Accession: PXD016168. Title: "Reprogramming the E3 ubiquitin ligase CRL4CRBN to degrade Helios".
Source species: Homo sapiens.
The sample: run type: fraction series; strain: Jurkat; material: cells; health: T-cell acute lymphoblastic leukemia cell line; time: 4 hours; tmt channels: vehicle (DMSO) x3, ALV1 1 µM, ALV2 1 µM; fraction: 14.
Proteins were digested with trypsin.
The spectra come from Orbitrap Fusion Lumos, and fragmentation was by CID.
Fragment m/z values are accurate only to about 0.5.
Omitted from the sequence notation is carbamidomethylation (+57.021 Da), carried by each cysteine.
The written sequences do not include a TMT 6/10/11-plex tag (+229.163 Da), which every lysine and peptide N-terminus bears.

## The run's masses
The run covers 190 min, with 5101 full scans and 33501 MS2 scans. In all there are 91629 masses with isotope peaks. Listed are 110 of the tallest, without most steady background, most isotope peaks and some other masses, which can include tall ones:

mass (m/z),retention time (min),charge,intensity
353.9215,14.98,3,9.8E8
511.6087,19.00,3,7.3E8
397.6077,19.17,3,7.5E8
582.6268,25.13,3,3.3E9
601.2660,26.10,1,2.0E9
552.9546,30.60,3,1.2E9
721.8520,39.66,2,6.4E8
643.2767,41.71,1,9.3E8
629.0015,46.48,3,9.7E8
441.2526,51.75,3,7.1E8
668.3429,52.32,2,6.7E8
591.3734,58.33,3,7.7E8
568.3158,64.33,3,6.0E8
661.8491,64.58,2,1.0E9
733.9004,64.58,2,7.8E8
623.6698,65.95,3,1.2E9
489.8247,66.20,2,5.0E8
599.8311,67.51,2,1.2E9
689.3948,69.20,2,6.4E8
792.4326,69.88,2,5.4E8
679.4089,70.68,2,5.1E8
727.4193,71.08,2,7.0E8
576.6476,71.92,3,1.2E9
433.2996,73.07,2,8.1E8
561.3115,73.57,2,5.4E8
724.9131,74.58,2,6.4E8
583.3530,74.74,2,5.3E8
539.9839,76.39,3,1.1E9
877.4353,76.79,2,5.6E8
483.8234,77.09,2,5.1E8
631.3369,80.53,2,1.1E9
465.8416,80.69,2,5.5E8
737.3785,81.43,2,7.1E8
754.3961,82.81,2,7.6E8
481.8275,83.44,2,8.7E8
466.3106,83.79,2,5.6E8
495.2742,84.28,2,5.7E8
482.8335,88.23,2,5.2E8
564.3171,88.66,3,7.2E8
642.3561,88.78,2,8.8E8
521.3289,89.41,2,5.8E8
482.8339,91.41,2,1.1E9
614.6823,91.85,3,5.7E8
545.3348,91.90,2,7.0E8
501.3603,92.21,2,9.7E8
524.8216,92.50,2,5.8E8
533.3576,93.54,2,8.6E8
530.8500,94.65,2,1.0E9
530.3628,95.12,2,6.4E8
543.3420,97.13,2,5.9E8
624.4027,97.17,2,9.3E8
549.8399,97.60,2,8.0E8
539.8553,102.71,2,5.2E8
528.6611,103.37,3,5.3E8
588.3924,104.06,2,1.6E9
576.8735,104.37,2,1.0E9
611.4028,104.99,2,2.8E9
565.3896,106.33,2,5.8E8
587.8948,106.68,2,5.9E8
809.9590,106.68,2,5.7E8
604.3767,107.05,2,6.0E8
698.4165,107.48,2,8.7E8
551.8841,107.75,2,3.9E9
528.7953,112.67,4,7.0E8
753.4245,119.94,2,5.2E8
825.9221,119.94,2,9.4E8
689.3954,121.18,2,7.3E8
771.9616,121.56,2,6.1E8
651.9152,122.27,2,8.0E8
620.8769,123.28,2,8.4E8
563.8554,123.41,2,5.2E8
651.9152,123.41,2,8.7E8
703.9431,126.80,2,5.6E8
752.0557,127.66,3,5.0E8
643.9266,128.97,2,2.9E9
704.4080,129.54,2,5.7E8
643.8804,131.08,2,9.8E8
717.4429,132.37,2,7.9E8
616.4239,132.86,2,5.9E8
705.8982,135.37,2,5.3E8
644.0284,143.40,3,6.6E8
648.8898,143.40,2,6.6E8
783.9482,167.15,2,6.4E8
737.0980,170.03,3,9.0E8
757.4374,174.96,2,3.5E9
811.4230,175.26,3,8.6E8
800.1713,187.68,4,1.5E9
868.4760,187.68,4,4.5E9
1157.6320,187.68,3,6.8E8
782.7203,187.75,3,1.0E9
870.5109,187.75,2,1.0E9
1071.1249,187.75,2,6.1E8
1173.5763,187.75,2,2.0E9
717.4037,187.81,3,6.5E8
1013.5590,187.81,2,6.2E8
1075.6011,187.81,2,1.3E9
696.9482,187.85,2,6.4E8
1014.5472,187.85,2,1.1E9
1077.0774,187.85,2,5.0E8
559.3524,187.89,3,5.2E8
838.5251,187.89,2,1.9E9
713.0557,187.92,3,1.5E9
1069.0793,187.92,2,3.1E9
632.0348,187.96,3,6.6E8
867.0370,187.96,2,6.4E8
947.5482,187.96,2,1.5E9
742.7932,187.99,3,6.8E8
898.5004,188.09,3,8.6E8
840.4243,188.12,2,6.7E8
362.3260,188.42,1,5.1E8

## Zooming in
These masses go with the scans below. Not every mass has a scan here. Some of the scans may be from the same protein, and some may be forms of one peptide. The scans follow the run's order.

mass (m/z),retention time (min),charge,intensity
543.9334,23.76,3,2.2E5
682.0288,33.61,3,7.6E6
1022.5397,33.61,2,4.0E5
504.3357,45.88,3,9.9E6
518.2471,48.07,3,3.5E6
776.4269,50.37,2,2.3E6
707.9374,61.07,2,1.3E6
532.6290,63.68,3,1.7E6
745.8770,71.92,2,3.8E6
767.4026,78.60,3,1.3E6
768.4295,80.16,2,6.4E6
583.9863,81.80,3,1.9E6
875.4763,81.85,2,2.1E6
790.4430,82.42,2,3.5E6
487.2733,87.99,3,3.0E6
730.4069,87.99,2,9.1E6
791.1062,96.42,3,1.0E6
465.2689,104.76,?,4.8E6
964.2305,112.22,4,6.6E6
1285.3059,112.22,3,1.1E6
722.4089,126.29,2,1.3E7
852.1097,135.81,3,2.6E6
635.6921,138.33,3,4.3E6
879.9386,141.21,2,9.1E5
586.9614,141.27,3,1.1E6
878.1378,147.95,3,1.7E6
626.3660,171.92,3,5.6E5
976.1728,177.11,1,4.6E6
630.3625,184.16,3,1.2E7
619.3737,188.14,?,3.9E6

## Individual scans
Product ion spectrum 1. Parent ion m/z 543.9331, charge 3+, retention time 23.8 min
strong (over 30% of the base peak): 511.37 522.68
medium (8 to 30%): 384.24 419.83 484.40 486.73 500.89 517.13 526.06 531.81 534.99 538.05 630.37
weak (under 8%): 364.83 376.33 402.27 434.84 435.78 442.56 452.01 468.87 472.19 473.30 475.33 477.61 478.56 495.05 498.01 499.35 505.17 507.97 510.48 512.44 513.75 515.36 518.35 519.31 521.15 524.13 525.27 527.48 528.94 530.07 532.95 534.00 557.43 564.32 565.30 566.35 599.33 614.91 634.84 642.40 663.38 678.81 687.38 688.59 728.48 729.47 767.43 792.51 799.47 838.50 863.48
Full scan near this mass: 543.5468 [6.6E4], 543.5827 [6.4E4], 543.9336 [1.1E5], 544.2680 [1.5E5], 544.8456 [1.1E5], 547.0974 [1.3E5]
Sequences that fit:
1. GNM(+15.99)DEAHIDQVR (almost certain)
Protein: Lysine-rich nucleolar protein 1 (KNOP1, Q1ED39)
Fragment assignments:
mz,ion
402.27,y3
419.83,y7++
484.40,y8++
499.35,y4-H2O
500.89,b7++
538.05,prec-H2O+++
630.37,y5
663.38,b4
678.81,b10++
767.43,y6
838.50,y7
863.48,b6

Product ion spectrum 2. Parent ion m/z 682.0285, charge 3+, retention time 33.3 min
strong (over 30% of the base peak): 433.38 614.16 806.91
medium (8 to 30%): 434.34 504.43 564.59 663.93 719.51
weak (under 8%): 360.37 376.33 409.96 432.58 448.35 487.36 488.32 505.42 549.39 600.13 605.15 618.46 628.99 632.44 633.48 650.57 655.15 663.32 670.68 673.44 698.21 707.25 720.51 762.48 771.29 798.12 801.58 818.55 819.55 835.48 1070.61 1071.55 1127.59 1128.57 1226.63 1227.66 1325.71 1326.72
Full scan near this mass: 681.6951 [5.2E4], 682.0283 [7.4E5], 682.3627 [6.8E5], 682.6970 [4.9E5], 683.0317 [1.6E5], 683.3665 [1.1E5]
Sequences that fit:
1. QEPENDQGVVSQAGK (almost certain)
Protein: Death-inducer obliterator 1 (DIDO1, Q9BTC0)
Fragment assignments:
mz,ion
360.37,y5++
376.33,y1
409.96,y6++
433.38,y2
434.34,y2 isotope
504.43,y3
505.42,y3 isotope
564.59,b8++
614.16,b9++
632.44,y4
633.48,y4 isotope
663.32,b10++
719.51,y5
720.51,y5 isotope
818.55,y6
1070.61,b7
1127.59,b8
1226.63,b9
1325.71,b10

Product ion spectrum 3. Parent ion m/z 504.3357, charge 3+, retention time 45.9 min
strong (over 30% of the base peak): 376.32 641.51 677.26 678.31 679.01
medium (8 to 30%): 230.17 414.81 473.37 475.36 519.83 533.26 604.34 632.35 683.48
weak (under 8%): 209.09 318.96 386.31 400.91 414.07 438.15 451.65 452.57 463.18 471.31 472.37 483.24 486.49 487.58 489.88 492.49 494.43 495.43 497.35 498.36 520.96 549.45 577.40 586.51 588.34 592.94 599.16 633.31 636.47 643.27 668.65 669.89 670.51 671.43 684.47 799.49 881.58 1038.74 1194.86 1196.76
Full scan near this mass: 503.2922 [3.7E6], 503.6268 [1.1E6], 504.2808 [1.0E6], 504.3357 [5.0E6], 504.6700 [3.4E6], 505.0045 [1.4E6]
Sequences that fit:
1. PSGKPLPK (almost certain)
Protein: Protein DEK (DEK, P35659)
Fragment assignments:
mz,ion
376.32,y1
414.81,b4++
471.31,b3
473.37,y2
498.36,prec-H2O+++
519.83,b6++
549.45,y6++
592.94,y7++
683.48,y4
684.47,y4 isotope

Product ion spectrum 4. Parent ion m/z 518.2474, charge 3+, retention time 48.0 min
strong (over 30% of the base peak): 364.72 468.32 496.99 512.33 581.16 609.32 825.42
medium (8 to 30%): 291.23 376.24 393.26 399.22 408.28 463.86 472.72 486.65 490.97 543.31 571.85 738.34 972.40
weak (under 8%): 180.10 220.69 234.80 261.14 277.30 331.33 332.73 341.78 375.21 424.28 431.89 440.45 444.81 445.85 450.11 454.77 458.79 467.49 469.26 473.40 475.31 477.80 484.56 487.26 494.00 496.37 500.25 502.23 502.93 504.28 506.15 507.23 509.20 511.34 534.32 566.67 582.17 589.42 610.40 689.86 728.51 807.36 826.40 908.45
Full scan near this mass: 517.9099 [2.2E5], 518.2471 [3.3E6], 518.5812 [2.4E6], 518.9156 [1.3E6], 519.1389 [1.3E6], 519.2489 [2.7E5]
Sequences that fit:
1. THLM(+15.99)SESEW(+31.99)R (highly likely)
Protein: Cyclin-dependent kinases regulatory subunit 1 (CKS1B, P61024)
Fragment assignments:
mz,ion
291.23,b3++
331.33,b1
364.72,b4++
375.21,y2-H2O
376.24,y2-NH3
393.26,y2
399.22,b5-H2O++
408.28,b5++
463.86,b6-H2O++
468.32,b2
469.26,b2 isotope
472.72,b6++
486.65,y7++
504.28,y3-H2O
512.33,prec-H2O+++
543.31,y8++
571.85,b8-H2O++
581.16,b8++
609.32,y4
610.40,y4 isotope
689.86,b9++
728.51,b4
738.34,y5
807.36,y6-H2O
825.42,y6
826.40,y6 isotope
972.40,y7

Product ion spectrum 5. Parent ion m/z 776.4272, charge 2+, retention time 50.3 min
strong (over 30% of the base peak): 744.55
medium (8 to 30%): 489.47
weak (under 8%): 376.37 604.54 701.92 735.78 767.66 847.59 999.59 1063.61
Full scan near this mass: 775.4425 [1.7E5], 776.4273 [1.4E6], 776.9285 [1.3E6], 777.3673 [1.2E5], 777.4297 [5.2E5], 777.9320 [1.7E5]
Sequences that fit:
1. M(+15.99)QSINEDLK (highly likely)
Protein: Activating signal cointegrator 1 complex subunit 3 (ASCC3, Q8N3C0)
Fragment assignments:
mz,ion
376.37,y1
489.47,y2
604.54,y3
847.59,y5
1063.61,b7

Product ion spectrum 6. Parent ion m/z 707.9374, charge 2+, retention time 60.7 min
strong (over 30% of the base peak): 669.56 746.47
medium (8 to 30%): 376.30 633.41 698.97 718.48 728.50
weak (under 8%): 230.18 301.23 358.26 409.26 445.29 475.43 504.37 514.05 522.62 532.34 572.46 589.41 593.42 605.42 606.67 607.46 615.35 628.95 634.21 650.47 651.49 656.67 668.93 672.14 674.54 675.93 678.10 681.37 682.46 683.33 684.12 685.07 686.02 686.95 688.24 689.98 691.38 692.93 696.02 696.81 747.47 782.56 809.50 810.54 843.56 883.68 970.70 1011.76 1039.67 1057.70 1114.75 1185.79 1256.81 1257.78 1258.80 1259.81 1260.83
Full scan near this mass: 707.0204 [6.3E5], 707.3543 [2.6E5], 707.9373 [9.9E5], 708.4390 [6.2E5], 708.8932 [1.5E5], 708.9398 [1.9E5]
Sequences that fit:
1. AGSSTLPPVK (almost certain)
Protein: Brefeldin A-inhibited guanine nucleotide-exchange protein 1 (ARFGEF1, Q9Y6D6)
Fragment assignments:
mz,ion
301.23,b1
376.30,y1
445.29,b3
475.43,y2
504.37,a4
532.34,b4
572.46,y3
605.42,a5
615.35,b5-H2O
633.41,b5
669.56,y4
698.97,prec-H2O++
718.48,a6
728.50,b6-H2O
746.47,b6
747.47,b6 isotope
782.56,y5
843.56,b7
883.68,y6
970.70,y7
1057.70,y8
1114.75,y9

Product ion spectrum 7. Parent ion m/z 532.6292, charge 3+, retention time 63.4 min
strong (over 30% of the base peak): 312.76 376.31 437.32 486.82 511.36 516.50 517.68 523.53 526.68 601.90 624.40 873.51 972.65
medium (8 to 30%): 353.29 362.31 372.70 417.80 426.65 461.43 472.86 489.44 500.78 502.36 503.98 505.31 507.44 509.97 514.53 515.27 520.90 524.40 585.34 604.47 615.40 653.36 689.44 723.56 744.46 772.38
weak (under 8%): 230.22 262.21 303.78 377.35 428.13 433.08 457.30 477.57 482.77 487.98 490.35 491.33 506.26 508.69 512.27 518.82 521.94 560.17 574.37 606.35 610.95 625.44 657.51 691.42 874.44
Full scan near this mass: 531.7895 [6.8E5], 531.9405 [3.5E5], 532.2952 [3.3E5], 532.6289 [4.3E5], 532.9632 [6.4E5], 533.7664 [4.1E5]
Sequences that fit:
1. SANLEEVTM(+15.99)K (almost certain)
Protein: Protein DEK (DEK, P35659)
Fragment assignments:
mz,ion
262.21,y2++
312.76,y3++
362.31,y4++
372.70,b5++
376.31,y1
377.35,y1 isotope
417.80,y5-H2O++
426.65,y5++
437.32,b6++
486.82,b7++
502.36,b3
505.31,y2-H2O
506.26,y2-H2O isotope
523.53,y2
524.40,y2 isotope
526.68,prec-H2O+++
601.90,b9-H2O++
606.35,y3-H2O
610.95,b9++
615.40,b4
624.40,y3
625.44,y3 isotope
723.56,y4
744.46,b5
873.51,b6
874.44,b6 isotope
972.65,b7

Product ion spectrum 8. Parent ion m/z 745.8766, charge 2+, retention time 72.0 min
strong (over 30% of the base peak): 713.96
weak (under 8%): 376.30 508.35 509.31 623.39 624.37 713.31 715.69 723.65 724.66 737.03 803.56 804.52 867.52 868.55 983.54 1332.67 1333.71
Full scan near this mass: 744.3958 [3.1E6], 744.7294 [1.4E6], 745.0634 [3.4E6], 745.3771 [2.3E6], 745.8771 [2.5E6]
Sequences that fit:
1. YDDSEEFK (about even)
Protein: Otogelin-like protein (OTOGL, Q3ZCN5), if the peptide is right
Fragment assignments:
mz,ion
376.30,y1
508.35,b2
509.31,b2 isotope
623.39,b3
737.03,prec-H2O++
868.55,y5
983.54,y6

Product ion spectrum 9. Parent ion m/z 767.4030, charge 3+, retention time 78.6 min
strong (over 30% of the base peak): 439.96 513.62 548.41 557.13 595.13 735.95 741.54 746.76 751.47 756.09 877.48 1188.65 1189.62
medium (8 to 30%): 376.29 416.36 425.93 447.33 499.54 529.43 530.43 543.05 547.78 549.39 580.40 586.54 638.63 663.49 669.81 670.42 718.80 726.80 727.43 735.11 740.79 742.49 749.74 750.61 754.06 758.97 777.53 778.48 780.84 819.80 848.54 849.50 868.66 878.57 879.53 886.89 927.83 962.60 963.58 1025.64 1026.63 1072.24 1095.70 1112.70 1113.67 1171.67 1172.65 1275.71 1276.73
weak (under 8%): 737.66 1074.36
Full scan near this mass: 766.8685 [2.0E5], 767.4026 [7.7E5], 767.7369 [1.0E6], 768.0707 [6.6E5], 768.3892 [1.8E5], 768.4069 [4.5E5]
Sequences that fit:
1. SVLPDHFSPENANDTAK (almost certain)
Protein: VPS35 endosomal protein-sorting factor-like (VPS35L, Q7Z3J2)
Fragment assignments:
mz,ion
376.29,y1
416.36,b2
439.96,b6++
447.33,y2
513.62,b7++
529.43,b3
548.41,y3
549.39,y3 isotope
557.13,b8++
595.13,y9++
638.63,y10++
663.49,y4
741.54,b5
742.49,b5 isotope
777.53,y5
819.80,b13++
848.54,y6
849.50,y6 isotope
927.83,b15++
962.60,y7
1025.64,b7
1112.70,b8
1171.67,y9-NH3
1188.65,y9
1275.71,y10

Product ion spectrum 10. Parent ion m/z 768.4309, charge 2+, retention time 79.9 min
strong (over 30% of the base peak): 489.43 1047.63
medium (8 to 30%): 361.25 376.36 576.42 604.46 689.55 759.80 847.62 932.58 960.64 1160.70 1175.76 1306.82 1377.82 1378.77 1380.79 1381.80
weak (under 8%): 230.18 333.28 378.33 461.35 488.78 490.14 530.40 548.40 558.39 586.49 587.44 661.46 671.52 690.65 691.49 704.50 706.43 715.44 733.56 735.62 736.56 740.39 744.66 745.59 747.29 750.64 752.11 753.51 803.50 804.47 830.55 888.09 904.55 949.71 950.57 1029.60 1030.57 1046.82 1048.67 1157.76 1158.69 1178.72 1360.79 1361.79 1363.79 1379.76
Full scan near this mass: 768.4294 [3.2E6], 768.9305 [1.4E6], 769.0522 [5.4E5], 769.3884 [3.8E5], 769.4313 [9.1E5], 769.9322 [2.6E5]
Compared with scan 5, the neutral mass is about 15.99 Da lighter. Shared peaks include scan 5's y1, y2, y3 and y5.
Sequences that fit:
1. MQSINEDLK (almost certain)
Protein: Activating signal cointegrator 1 complex subunit 3 (ASCC3, Q8N3C0)
Fragment assignments:
mz,ion
333.28,a1
361.25,b1
376.36,y1
461.35,a2
489.43,y2
548.40,a3
558.39,b3-H2O
576.42,b3
604.46,y3
661.46,a4
671.52,b4-H2O
689.55,b4
690.65,b4 isotope
715.44,y4-H2O
733.56,y4
759.80,prec-H2O++
803.50,b5
804.47,b5 isotope
830.55,y5-NH3
847.62,y5
932.58,b6
960.64,y6
1047.63,y7 or b7
1157.76,y8-H2O
1158.69,y8-NH3
1160.70,b8
1175.76,y8

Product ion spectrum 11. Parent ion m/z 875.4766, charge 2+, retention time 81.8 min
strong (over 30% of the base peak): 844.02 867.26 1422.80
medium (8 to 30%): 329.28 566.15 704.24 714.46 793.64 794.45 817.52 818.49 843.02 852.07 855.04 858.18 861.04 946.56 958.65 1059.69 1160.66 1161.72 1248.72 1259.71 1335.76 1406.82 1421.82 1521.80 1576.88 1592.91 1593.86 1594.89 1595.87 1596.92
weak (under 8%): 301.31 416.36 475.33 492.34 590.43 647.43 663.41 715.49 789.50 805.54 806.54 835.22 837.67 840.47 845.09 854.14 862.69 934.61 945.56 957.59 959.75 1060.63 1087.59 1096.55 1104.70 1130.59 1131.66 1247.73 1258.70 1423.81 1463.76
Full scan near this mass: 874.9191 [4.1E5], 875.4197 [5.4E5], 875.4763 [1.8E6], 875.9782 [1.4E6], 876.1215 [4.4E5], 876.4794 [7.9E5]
Sequences that fit:
1. VSSSGGLQNAQFGIR (almost certain)
Protein: N-acetylglucosamine-1-phosphodiester alpha-N-acetylglucosaminidase (NAGPA, Q9UK23)
Fragment assignments:
mz,ion
301.31,a1
329.28,b1
416.36,b2
492.34,y4
590.43,b4
647.43,b5
704.24,b6
789.50,a7
805.54,y7
817.52,b7
945.56,b8
1059.69,b9
1060.63,b9 isotope
1130.59,b10
1160.66,y11
1247.73,y12
1258.70,b11
1421.82,y14

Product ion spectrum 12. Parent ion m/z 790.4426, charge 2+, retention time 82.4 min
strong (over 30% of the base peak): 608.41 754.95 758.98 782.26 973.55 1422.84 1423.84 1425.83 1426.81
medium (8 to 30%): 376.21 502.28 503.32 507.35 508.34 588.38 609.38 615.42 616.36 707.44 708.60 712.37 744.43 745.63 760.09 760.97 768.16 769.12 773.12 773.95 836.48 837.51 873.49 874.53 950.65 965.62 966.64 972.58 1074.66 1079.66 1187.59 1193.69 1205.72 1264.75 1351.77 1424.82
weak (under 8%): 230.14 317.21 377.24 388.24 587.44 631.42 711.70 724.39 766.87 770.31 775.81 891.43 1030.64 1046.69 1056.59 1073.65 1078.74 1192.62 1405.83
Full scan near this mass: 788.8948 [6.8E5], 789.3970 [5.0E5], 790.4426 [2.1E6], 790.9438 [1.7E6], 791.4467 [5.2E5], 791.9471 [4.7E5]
Against scan 7, the neutral mass is about 16.00 Da lighter. The peaks in common include that scan's b3, b4, b5, b6, b7 and y1. Shifted by that mass: that scan's y2 to 507.35, y3 to 608.41, y4 to 707.44.
Sequences that fit:
1. SANLEEVTMK (almost certain)
Protein: Protein DEK (DEK, P35659)
Fragment assignments:
mz,ion
317.21,b1
376.21,y1
377.24,y1 isotope
388.24,b2
502.28,b3
503.32,b3 isotope
507.35,y2
587.44,a4
608.41,y3
615.42,b4
616.36,b4 isotope
707.44,y4
744.43,b5
782.26,prec-NH3++
836.48,y5
873.49,b6
965.62,y6
972.58,b7
1056.59,b8-NH3
1073.65,b8
1078.74,y7
1187.59,b9-NH3
1192.62,y8

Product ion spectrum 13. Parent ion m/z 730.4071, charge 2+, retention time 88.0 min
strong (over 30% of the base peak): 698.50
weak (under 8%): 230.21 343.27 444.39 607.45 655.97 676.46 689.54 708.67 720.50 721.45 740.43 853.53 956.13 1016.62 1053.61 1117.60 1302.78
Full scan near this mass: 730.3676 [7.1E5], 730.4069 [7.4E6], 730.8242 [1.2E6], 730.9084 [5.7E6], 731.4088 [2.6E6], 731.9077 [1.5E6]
Sequences that fit:
1. LTYLGCM(+15.99)K (highly likely)
Protein: Rab GTPase-activating protein 1-like (RABGAP1L, Q5R372)
Fragment assignments:
mz,ion
444.39,b2
607.45,b3
720.50,b4
1117.60,y7

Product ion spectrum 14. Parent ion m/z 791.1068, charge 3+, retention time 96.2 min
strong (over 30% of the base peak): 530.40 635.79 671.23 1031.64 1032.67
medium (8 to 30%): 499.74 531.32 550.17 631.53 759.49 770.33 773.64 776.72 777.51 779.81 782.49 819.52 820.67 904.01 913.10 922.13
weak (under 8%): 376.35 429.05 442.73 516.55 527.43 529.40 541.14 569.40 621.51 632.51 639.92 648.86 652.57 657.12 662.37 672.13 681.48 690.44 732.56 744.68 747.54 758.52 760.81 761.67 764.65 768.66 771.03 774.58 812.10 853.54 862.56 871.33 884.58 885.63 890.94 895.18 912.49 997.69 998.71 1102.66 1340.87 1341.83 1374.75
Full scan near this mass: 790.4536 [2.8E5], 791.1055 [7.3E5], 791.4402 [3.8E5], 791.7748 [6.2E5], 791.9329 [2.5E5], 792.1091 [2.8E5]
Sequences that fit:
1. LIAYGHLTGNAPDSTTPGK (almost certain)
Protein: Brefeldin A-inhibited guanine nucleotide-exchange protein 1 (ARFGEF1, Q9Y6D6)
Fragment assignments:
mz,ion
376.35,y1
499.74,b7++
527.43,b3
530.40,y3
531.32,y3 isotope
550.17,b8++
569.40,b9-H2O++
631.53,y4
632.51,y4 isotope
635.79,b10++
671.23,b11++
690.44,b4
732.56,y5
744.68,y13++
747.54,b5
819.52,y6
884.58,b6
997.69,b7
998.71,b18++
1031.64,y8
1032.67,y8 isotope
1102.66,y9
1340.87,b11
1374.75,y12

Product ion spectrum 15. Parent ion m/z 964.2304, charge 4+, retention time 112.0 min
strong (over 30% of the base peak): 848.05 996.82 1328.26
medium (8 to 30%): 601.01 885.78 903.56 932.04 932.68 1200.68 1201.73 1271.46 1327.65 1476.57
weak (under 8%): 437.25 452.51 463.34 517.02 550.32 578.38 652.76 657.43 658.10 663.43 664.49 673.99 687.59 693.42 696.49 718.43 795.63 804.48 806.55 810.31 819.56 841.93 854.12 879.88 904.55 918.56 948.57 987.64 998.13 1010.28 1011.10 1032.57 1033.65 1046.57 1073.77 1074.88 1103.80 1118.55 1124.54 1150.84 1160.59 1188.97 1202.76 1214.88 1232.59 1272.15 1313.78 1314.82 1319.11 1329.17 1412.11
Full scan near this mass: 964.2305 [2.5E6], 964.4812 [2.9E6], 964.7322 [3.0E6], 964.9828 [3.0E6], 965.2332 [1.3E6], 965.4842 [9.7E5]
Sequences that fit:
1. GSGESAPSDTDASSEVERPGPGQILPAEPLDDSK (almost certain)
Protein: Tectonin beta-propeller repeat-containing protein 1 (TECPR1, Q7Z6L1)
Fragment assignments:
mz,ion
452.51,y6++
463.34,y2
578.38,y3
601.01,y9++
657.43,y10++
693.42,y4
718.43,b6
903.56,y6
904.55,y6 isotope
918.56,b17++
932.04,y16++
987.64,b18-H2O++
996.82,b18++
1010.28,y17++
1032.57,y7
1033.65,y7 isotope
1073.77,b20++
1074.88,y18++
1118.55,b10
1200.68,y9
1201.73,y9 isotope
1214.88,b23++
1271.46,b24++
1313.78,y10
1314.82,y10 isotope
1327.65,b25++
1476.57,b28++ or y26++

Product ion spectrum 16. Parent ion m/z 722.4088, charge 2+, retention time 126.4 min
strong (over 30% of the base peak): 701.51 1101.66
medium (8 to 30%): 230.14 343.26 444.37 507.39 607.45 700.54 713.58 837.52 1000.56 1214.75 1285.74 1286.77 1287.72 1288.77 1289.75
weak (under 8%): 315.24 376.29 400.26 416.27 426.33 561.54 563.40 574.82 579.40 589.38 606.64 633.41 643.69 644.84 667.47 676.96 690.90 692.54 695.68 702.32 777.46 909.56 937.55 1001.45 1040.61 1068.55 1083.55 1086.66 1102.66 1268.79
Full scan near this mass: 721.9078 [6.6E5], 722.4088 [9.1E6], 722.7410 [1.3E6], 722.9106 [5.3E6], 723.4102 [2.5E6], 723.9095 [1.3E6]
Compared with scan 13, the neutral mass is about 16.00 Da lighter. The peaks in common include that scan's b2 and b3. Shifted by that mass: scan 13's y7 to 1101.66.
Sequences that fit:
1. LTYLGCMK (almost certain)
Protein: Rab GTPase-activating protein 1-like (RABGAP1L, Q5R372)
Fragment assignments:
mz,ion
315.24,a1
343.26,b1
376.29,y1
426.33,b2-H2O
444.37,b2
507.39,y2
579.40,a3
589.38,b3-H2O
607.45,b3
667.47,y3
692.54,a4
713.58,prec-H2O++
777.46,b5
837.52,y5
937.55,b6
1000.56,y6
1001.45,y6 isotope
1068.55,b7
1101.66,y7
1102.66,y7 isotope

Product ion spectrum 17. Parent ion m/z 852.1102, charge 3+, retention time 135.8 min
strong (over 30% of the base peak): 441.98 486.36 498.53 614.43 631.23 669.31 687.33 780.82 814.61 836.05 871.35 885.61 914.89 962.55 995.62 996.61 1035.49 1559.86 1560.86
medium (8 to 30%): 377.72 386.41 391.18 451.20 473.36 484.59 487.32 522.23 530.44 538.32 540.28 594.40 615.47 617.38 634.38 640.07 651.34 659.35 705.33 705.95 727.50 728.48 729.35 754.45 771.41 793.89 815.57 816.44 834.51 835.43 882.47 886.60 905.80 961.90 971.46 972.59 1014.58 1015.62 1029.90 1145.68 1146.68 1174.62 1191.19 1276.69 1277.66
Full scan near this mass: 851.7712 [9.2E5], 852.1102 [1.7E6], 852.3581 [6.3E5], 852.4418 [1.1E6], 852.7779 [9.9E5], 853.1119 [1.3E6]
Sequences that fit:
1. QCVHQIPSVMMEASIQPITR (almost certain)
Protein: Activating signal cointegrator 1 complex subunit 3 (ASCC3, Q8N3C0)
Fragment assignments:
mz,ion
377.72,b4++
441.98,b5++
486.36,y4
487.32,y4 isotope
498.53,b6++
614.43,y5
615.47,y5 isotope
617.38,b3
640.07,b9++
705.33,b10++
727.50,y6
754.45,b4
780.82,y14++
814.61,y7
815.57,y7 isotope
871.35,b13++
882.47,b5
885.61,y8
886.60,y8 isotope
914.89,b14++
971.46,b15++
995.62,b6
996.61,b6 isotope
1014.58,y9
1015.62,y9 isotope
1035.49,b16++
1145.68,y10
1146.68,y10 isotope
1276.69,y11
1277.66,y11 isotope
1559.86,y14

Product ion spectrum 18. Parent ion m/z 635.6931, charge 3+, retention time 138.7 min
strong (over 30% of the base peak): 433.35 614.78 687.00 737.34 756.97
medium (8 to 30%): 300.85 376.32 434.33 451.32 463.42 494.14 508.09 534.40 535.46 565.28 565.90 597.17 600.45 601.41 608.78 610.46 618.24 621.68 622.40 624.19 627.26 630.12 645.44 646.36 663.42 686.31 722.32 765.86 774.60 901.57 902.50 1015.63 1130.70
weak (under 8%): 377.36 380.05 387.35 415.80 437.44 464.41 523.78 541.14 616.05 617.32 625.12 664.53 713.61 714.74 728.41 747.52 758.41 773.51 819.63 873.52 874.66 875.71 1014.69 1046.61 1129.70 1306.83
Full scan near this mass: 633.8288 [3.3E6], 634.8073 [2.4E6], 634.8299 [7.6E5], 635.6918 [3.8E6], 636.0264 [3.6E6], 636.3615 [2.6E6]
Sequences that fit:
1. QM(+15.99)LEALNFLHSK (more likely than not)
Protein: Serine/threonine-protein kinase 10 (STK10, O94804), if the peptide is right
Fragment assignments:
mz,ion
300.85,y3++
376.32,y1
377.36,y1 isotope
463.42,y2
464.41,y2 isotope
597.17,b8++
600.45,y3
618.24,b3
630.12,prec-H2O+++
722.32,b10++
747.52,b4
774.60,y11++

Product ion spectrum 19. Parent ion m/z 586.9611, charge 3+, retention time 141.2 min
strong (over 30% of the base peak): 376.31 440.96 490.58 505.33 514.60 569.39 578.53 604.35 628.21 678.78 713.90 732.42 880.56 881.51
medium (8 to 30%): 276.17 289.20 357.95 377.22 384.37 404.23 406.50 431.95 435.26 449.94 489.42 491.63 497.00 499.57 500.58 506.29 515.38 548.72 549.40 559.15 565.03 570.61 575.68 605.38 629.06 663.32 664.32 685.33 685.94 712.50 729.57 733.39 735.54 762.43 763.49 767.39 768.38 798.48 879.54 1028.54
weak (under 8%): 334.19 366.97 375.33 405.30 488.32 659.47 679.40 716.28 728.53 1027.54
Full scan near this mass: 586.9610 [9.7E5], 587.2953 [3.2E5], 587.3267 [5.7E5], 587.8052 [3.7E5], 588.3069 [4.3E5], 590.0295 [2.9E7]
Sequences that fit:
1. EM(+15.99)FNLFQVTDNR (almost certain)
Protein: Death-inducer obliterator 1 (DIDO1, Q9BTC0)
Fragment assignments:
mz,ion
289.20,y2
366.97,y6++
404.23,y3
405.30,y3 isotope
497.00,y8++
505.33,y4
514.60,b6++
569.39,b7-H2O++
578.53,b7++
604.35,y5
628.21,b8++
678.78,b9++
732.42,y6
767.39,b4
879.54,y7
880.56,b5
1027.54,b6

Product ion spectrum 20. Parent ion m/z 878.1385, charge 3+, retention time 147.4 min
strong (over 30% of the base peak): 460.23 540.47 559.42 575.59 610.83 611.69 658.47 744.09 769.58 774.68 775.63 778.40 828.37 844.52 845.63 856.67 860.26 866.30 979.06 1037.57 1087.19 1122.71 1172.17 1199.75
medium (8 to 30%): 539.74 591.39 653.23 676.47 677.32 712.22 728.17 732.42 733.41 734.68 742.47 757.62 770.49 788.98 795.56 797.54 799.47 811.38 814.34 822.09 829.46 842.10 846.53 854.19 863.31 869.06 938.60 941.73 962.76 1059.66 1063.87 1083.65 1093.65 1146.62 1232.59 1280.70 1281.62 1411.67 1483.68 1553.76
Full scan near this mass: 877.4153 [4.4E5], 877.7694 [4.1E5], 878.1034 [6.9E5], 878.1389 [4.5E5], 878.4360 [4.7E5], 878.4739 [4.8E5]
Sequences that fit:
1. QIASIQESIGETSSQSVVVAVDR (highly likely)
Protein: Brefeldin A-inhibited guanine nucleotide-exchange protein 1 (ARFGEF1, Q9Y6D6)
Fragment assignments:
mz,ion
460.23,y4
559.42,y5
658.47,y6
742.47,b5
744.09,b12++
757.62,y7
822.09,b14-H2O++
844.52,y8
938.60,b16++
979.06,b17-H2O++
1037.57,b18++
1059.66,y10
1087.19,b19++
1122.71,b20++
1146.62,y11
1172.17,b21++
1199.75,b9

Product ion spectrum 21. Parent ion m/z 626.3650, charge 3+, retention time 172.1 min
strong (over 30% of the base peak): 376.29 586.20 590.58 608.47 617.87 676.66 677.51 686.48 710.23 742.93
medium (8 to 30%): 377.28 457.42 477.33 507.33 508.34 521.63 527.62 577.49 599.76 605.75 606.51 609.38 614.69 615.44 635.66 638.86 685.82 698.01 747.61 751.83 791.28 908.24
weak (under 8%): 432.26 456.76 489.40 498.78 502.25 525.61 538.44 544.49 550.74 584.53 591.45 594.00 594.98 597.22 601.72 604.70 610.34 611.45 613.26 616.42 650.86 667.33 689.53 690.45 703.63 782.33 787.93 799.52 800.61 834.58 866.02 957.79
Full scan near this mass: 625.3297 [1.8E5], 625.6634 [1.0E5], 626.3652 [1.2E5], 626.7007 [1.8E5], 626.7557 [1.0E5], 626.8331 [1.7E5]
Against scan 12, this peptide measures about 297.20 Da heavier. Recurring here: scan 12's y1, y2 and y3. Moved by the same mass: that scan's b3 to 799.52 (b6 here).
Sequences that fit:
1. LLASANLEEVTMK (almost certain)
Protein: Protein DEK (DEK, P35659)
Fragment assignments:
mz,ion
376.29,y1
377.28,y1 isotope
489.40,y2-H2O
507.33,y2
521.63,b8++
527.62,b3
586.20,b9++
608.47,y3
635.66,b10++
689.53,y4-H2O
751.83,b12++
799.52,b6

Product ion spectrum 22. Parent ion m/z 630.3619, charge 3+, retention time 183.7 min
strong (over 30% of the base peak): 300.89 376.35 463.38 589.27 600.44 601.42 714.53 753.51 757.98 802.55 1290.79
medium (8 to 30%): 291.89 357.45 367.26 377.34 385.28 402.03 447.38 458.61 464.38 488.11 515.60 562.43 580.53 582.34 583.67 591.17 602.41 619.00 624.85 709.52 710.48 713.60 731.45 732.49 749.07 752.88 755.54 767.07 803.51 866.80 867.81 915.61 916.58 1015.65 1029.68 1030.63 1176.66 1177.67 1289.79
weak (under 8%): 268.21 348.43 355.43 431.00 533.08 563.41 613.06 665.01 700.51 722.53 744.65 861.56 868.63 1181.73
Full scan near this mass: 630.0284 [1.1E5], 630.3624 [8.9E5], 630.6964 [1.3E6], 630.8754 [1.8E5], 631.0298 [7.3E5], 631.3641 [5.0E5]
Sequences that fit:
1. QMLEALNFLHSK (almost certain)
Protein: Serine/threonine-protein kinase 10 (STK10, O94804)
Fragment assignments:
mz,ion
300.89,y3++
376.35,y1
377.34,y1 isotope
431.00,y5++
458.61,b6++
463.38,y2
464.38,y2 isotope
488.11,y6++
515.60,b7++
582.34,y3-H2O
589.27,b8++
600.44,y3
601.42,y3 isotope
713.60,y4
731.45,b4
802.55,b5
915.61,b6
1029.68,b7
1176.66,b8
1289.79,b9

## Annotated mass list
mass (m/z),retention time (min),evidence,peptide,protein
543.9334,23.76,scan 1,GNM(+15.99)DEAHIDQVR,KNOP1
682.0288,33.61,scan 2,QEPENDQGVVSQAGK,DIDO1
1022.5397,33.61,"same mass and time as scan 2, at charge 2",QEPENDQGVVSQAGK,DIDO1
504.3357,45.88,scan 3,PSGKPLPK,DEK
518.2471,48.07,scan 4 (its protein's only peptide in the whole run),THLM(+15.99)SESEW(+31.99)R,CKS1B (rests on one peptide)
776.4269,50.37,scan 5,M(+15.99)QSINEDLK,ASCC3
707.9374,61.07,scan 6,AGSSTLPPVK,ARFGEF1
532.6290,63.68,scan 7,SANLEEVTM(+15.99)K,DEK
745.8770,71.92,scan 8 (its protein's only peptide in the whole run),YDDSEEFK (uncertain),"OTOGL, if the peptide is right (rests on one peptide)"
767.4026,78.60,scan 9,SVLPDHFSPENANDTAK,VPS35L
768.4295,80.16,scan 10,MQSINEDLK,ASCC3
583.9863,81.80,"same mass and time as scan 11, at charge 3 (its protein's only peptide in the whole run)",VSSSGGLQNAQFGIR,NAGPA (rests on one peptide)
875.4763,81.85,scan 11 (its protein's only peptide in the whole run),VSSSGGLQNAQFGIR,NAGPA (rests on one peptide)
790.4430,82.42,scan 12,SANLEEVTMK,DEK
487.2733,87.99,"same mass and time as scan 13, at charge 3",LTYLGCM(+15.99)K,RABGAP1L
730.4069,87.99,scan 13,LTYLGCM(+15.99)K,RABGAP1L
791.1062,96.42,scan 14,LIAYGHLTGNAPDSTTPGK,ARFGEF1
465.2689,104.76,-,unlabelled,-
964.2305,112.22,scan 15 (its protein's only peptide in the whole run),GSGESAPSDTDASSEVERPGPGQILPAEPLDDSK,TECPR1 (rests on one peptide)
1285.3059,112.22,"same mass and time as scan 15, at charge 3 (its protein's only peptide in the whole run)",GSGESAPSDTDASSEVERPGPGQILPAEPLDDSK,TECPR1 (rests on one peptide)
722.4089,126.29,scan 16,LTYLGCMK,RABGAP1L
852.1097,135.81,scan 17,QCVHQIPSVMMEASIQPITR,ASCC3
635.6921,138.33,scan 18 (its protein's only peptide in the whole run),QM(+15.99)LEALNFLHSK (uncertain),"STK10, if the peptide is right (rests on one peptide)"
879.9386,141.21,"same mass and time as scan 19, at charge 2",EM(+15.99)FNLFQVTDNR,DIDO1
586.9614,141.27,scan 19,EM(+15.99)FNLFQVTDNR,DIDO1
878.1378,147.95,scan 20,QIASIQESIGETSSQSVVVAVDR,ARFGEF1
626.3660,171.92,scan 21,LLASANLEEVTMK,DEK
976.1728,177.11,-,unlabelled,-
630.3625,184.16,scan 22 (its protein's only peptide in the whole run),QMLEALNFLHSK,STK10 (rests on one peptide)
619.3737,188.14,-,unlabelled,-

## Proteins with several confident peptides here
- Scans 2 and 19: 2 peptides of Death-inducer obliterator 1 (DIDO1, Q9BTC0). These scans cover residues 217-231 and 709-720 of its 2240 residues.
- Scans 3, 7, 12 and 21: 3 peptides of Protein DEK (DEK, P35659). These scans cover residues 188-195 and 332-344 of its 375 residues.
- Scans 5, 10 and 17: 2 peptides of Activating signal cointegrator 1 complex subunit 3 (ASCC3, Q8N3C0). These scans cover residues 63-71 and 1174-1193 of its 2202 residues.
- Scans 6, 14 and 20: 3 peptides of Brefeldin A-inhibited guanine nucleotide-exchange protein 1 (ARFGEF1, Q9Y6D6). These scans cover residues 60-69, 106-124 and 1105-1127 of its 1849 residues.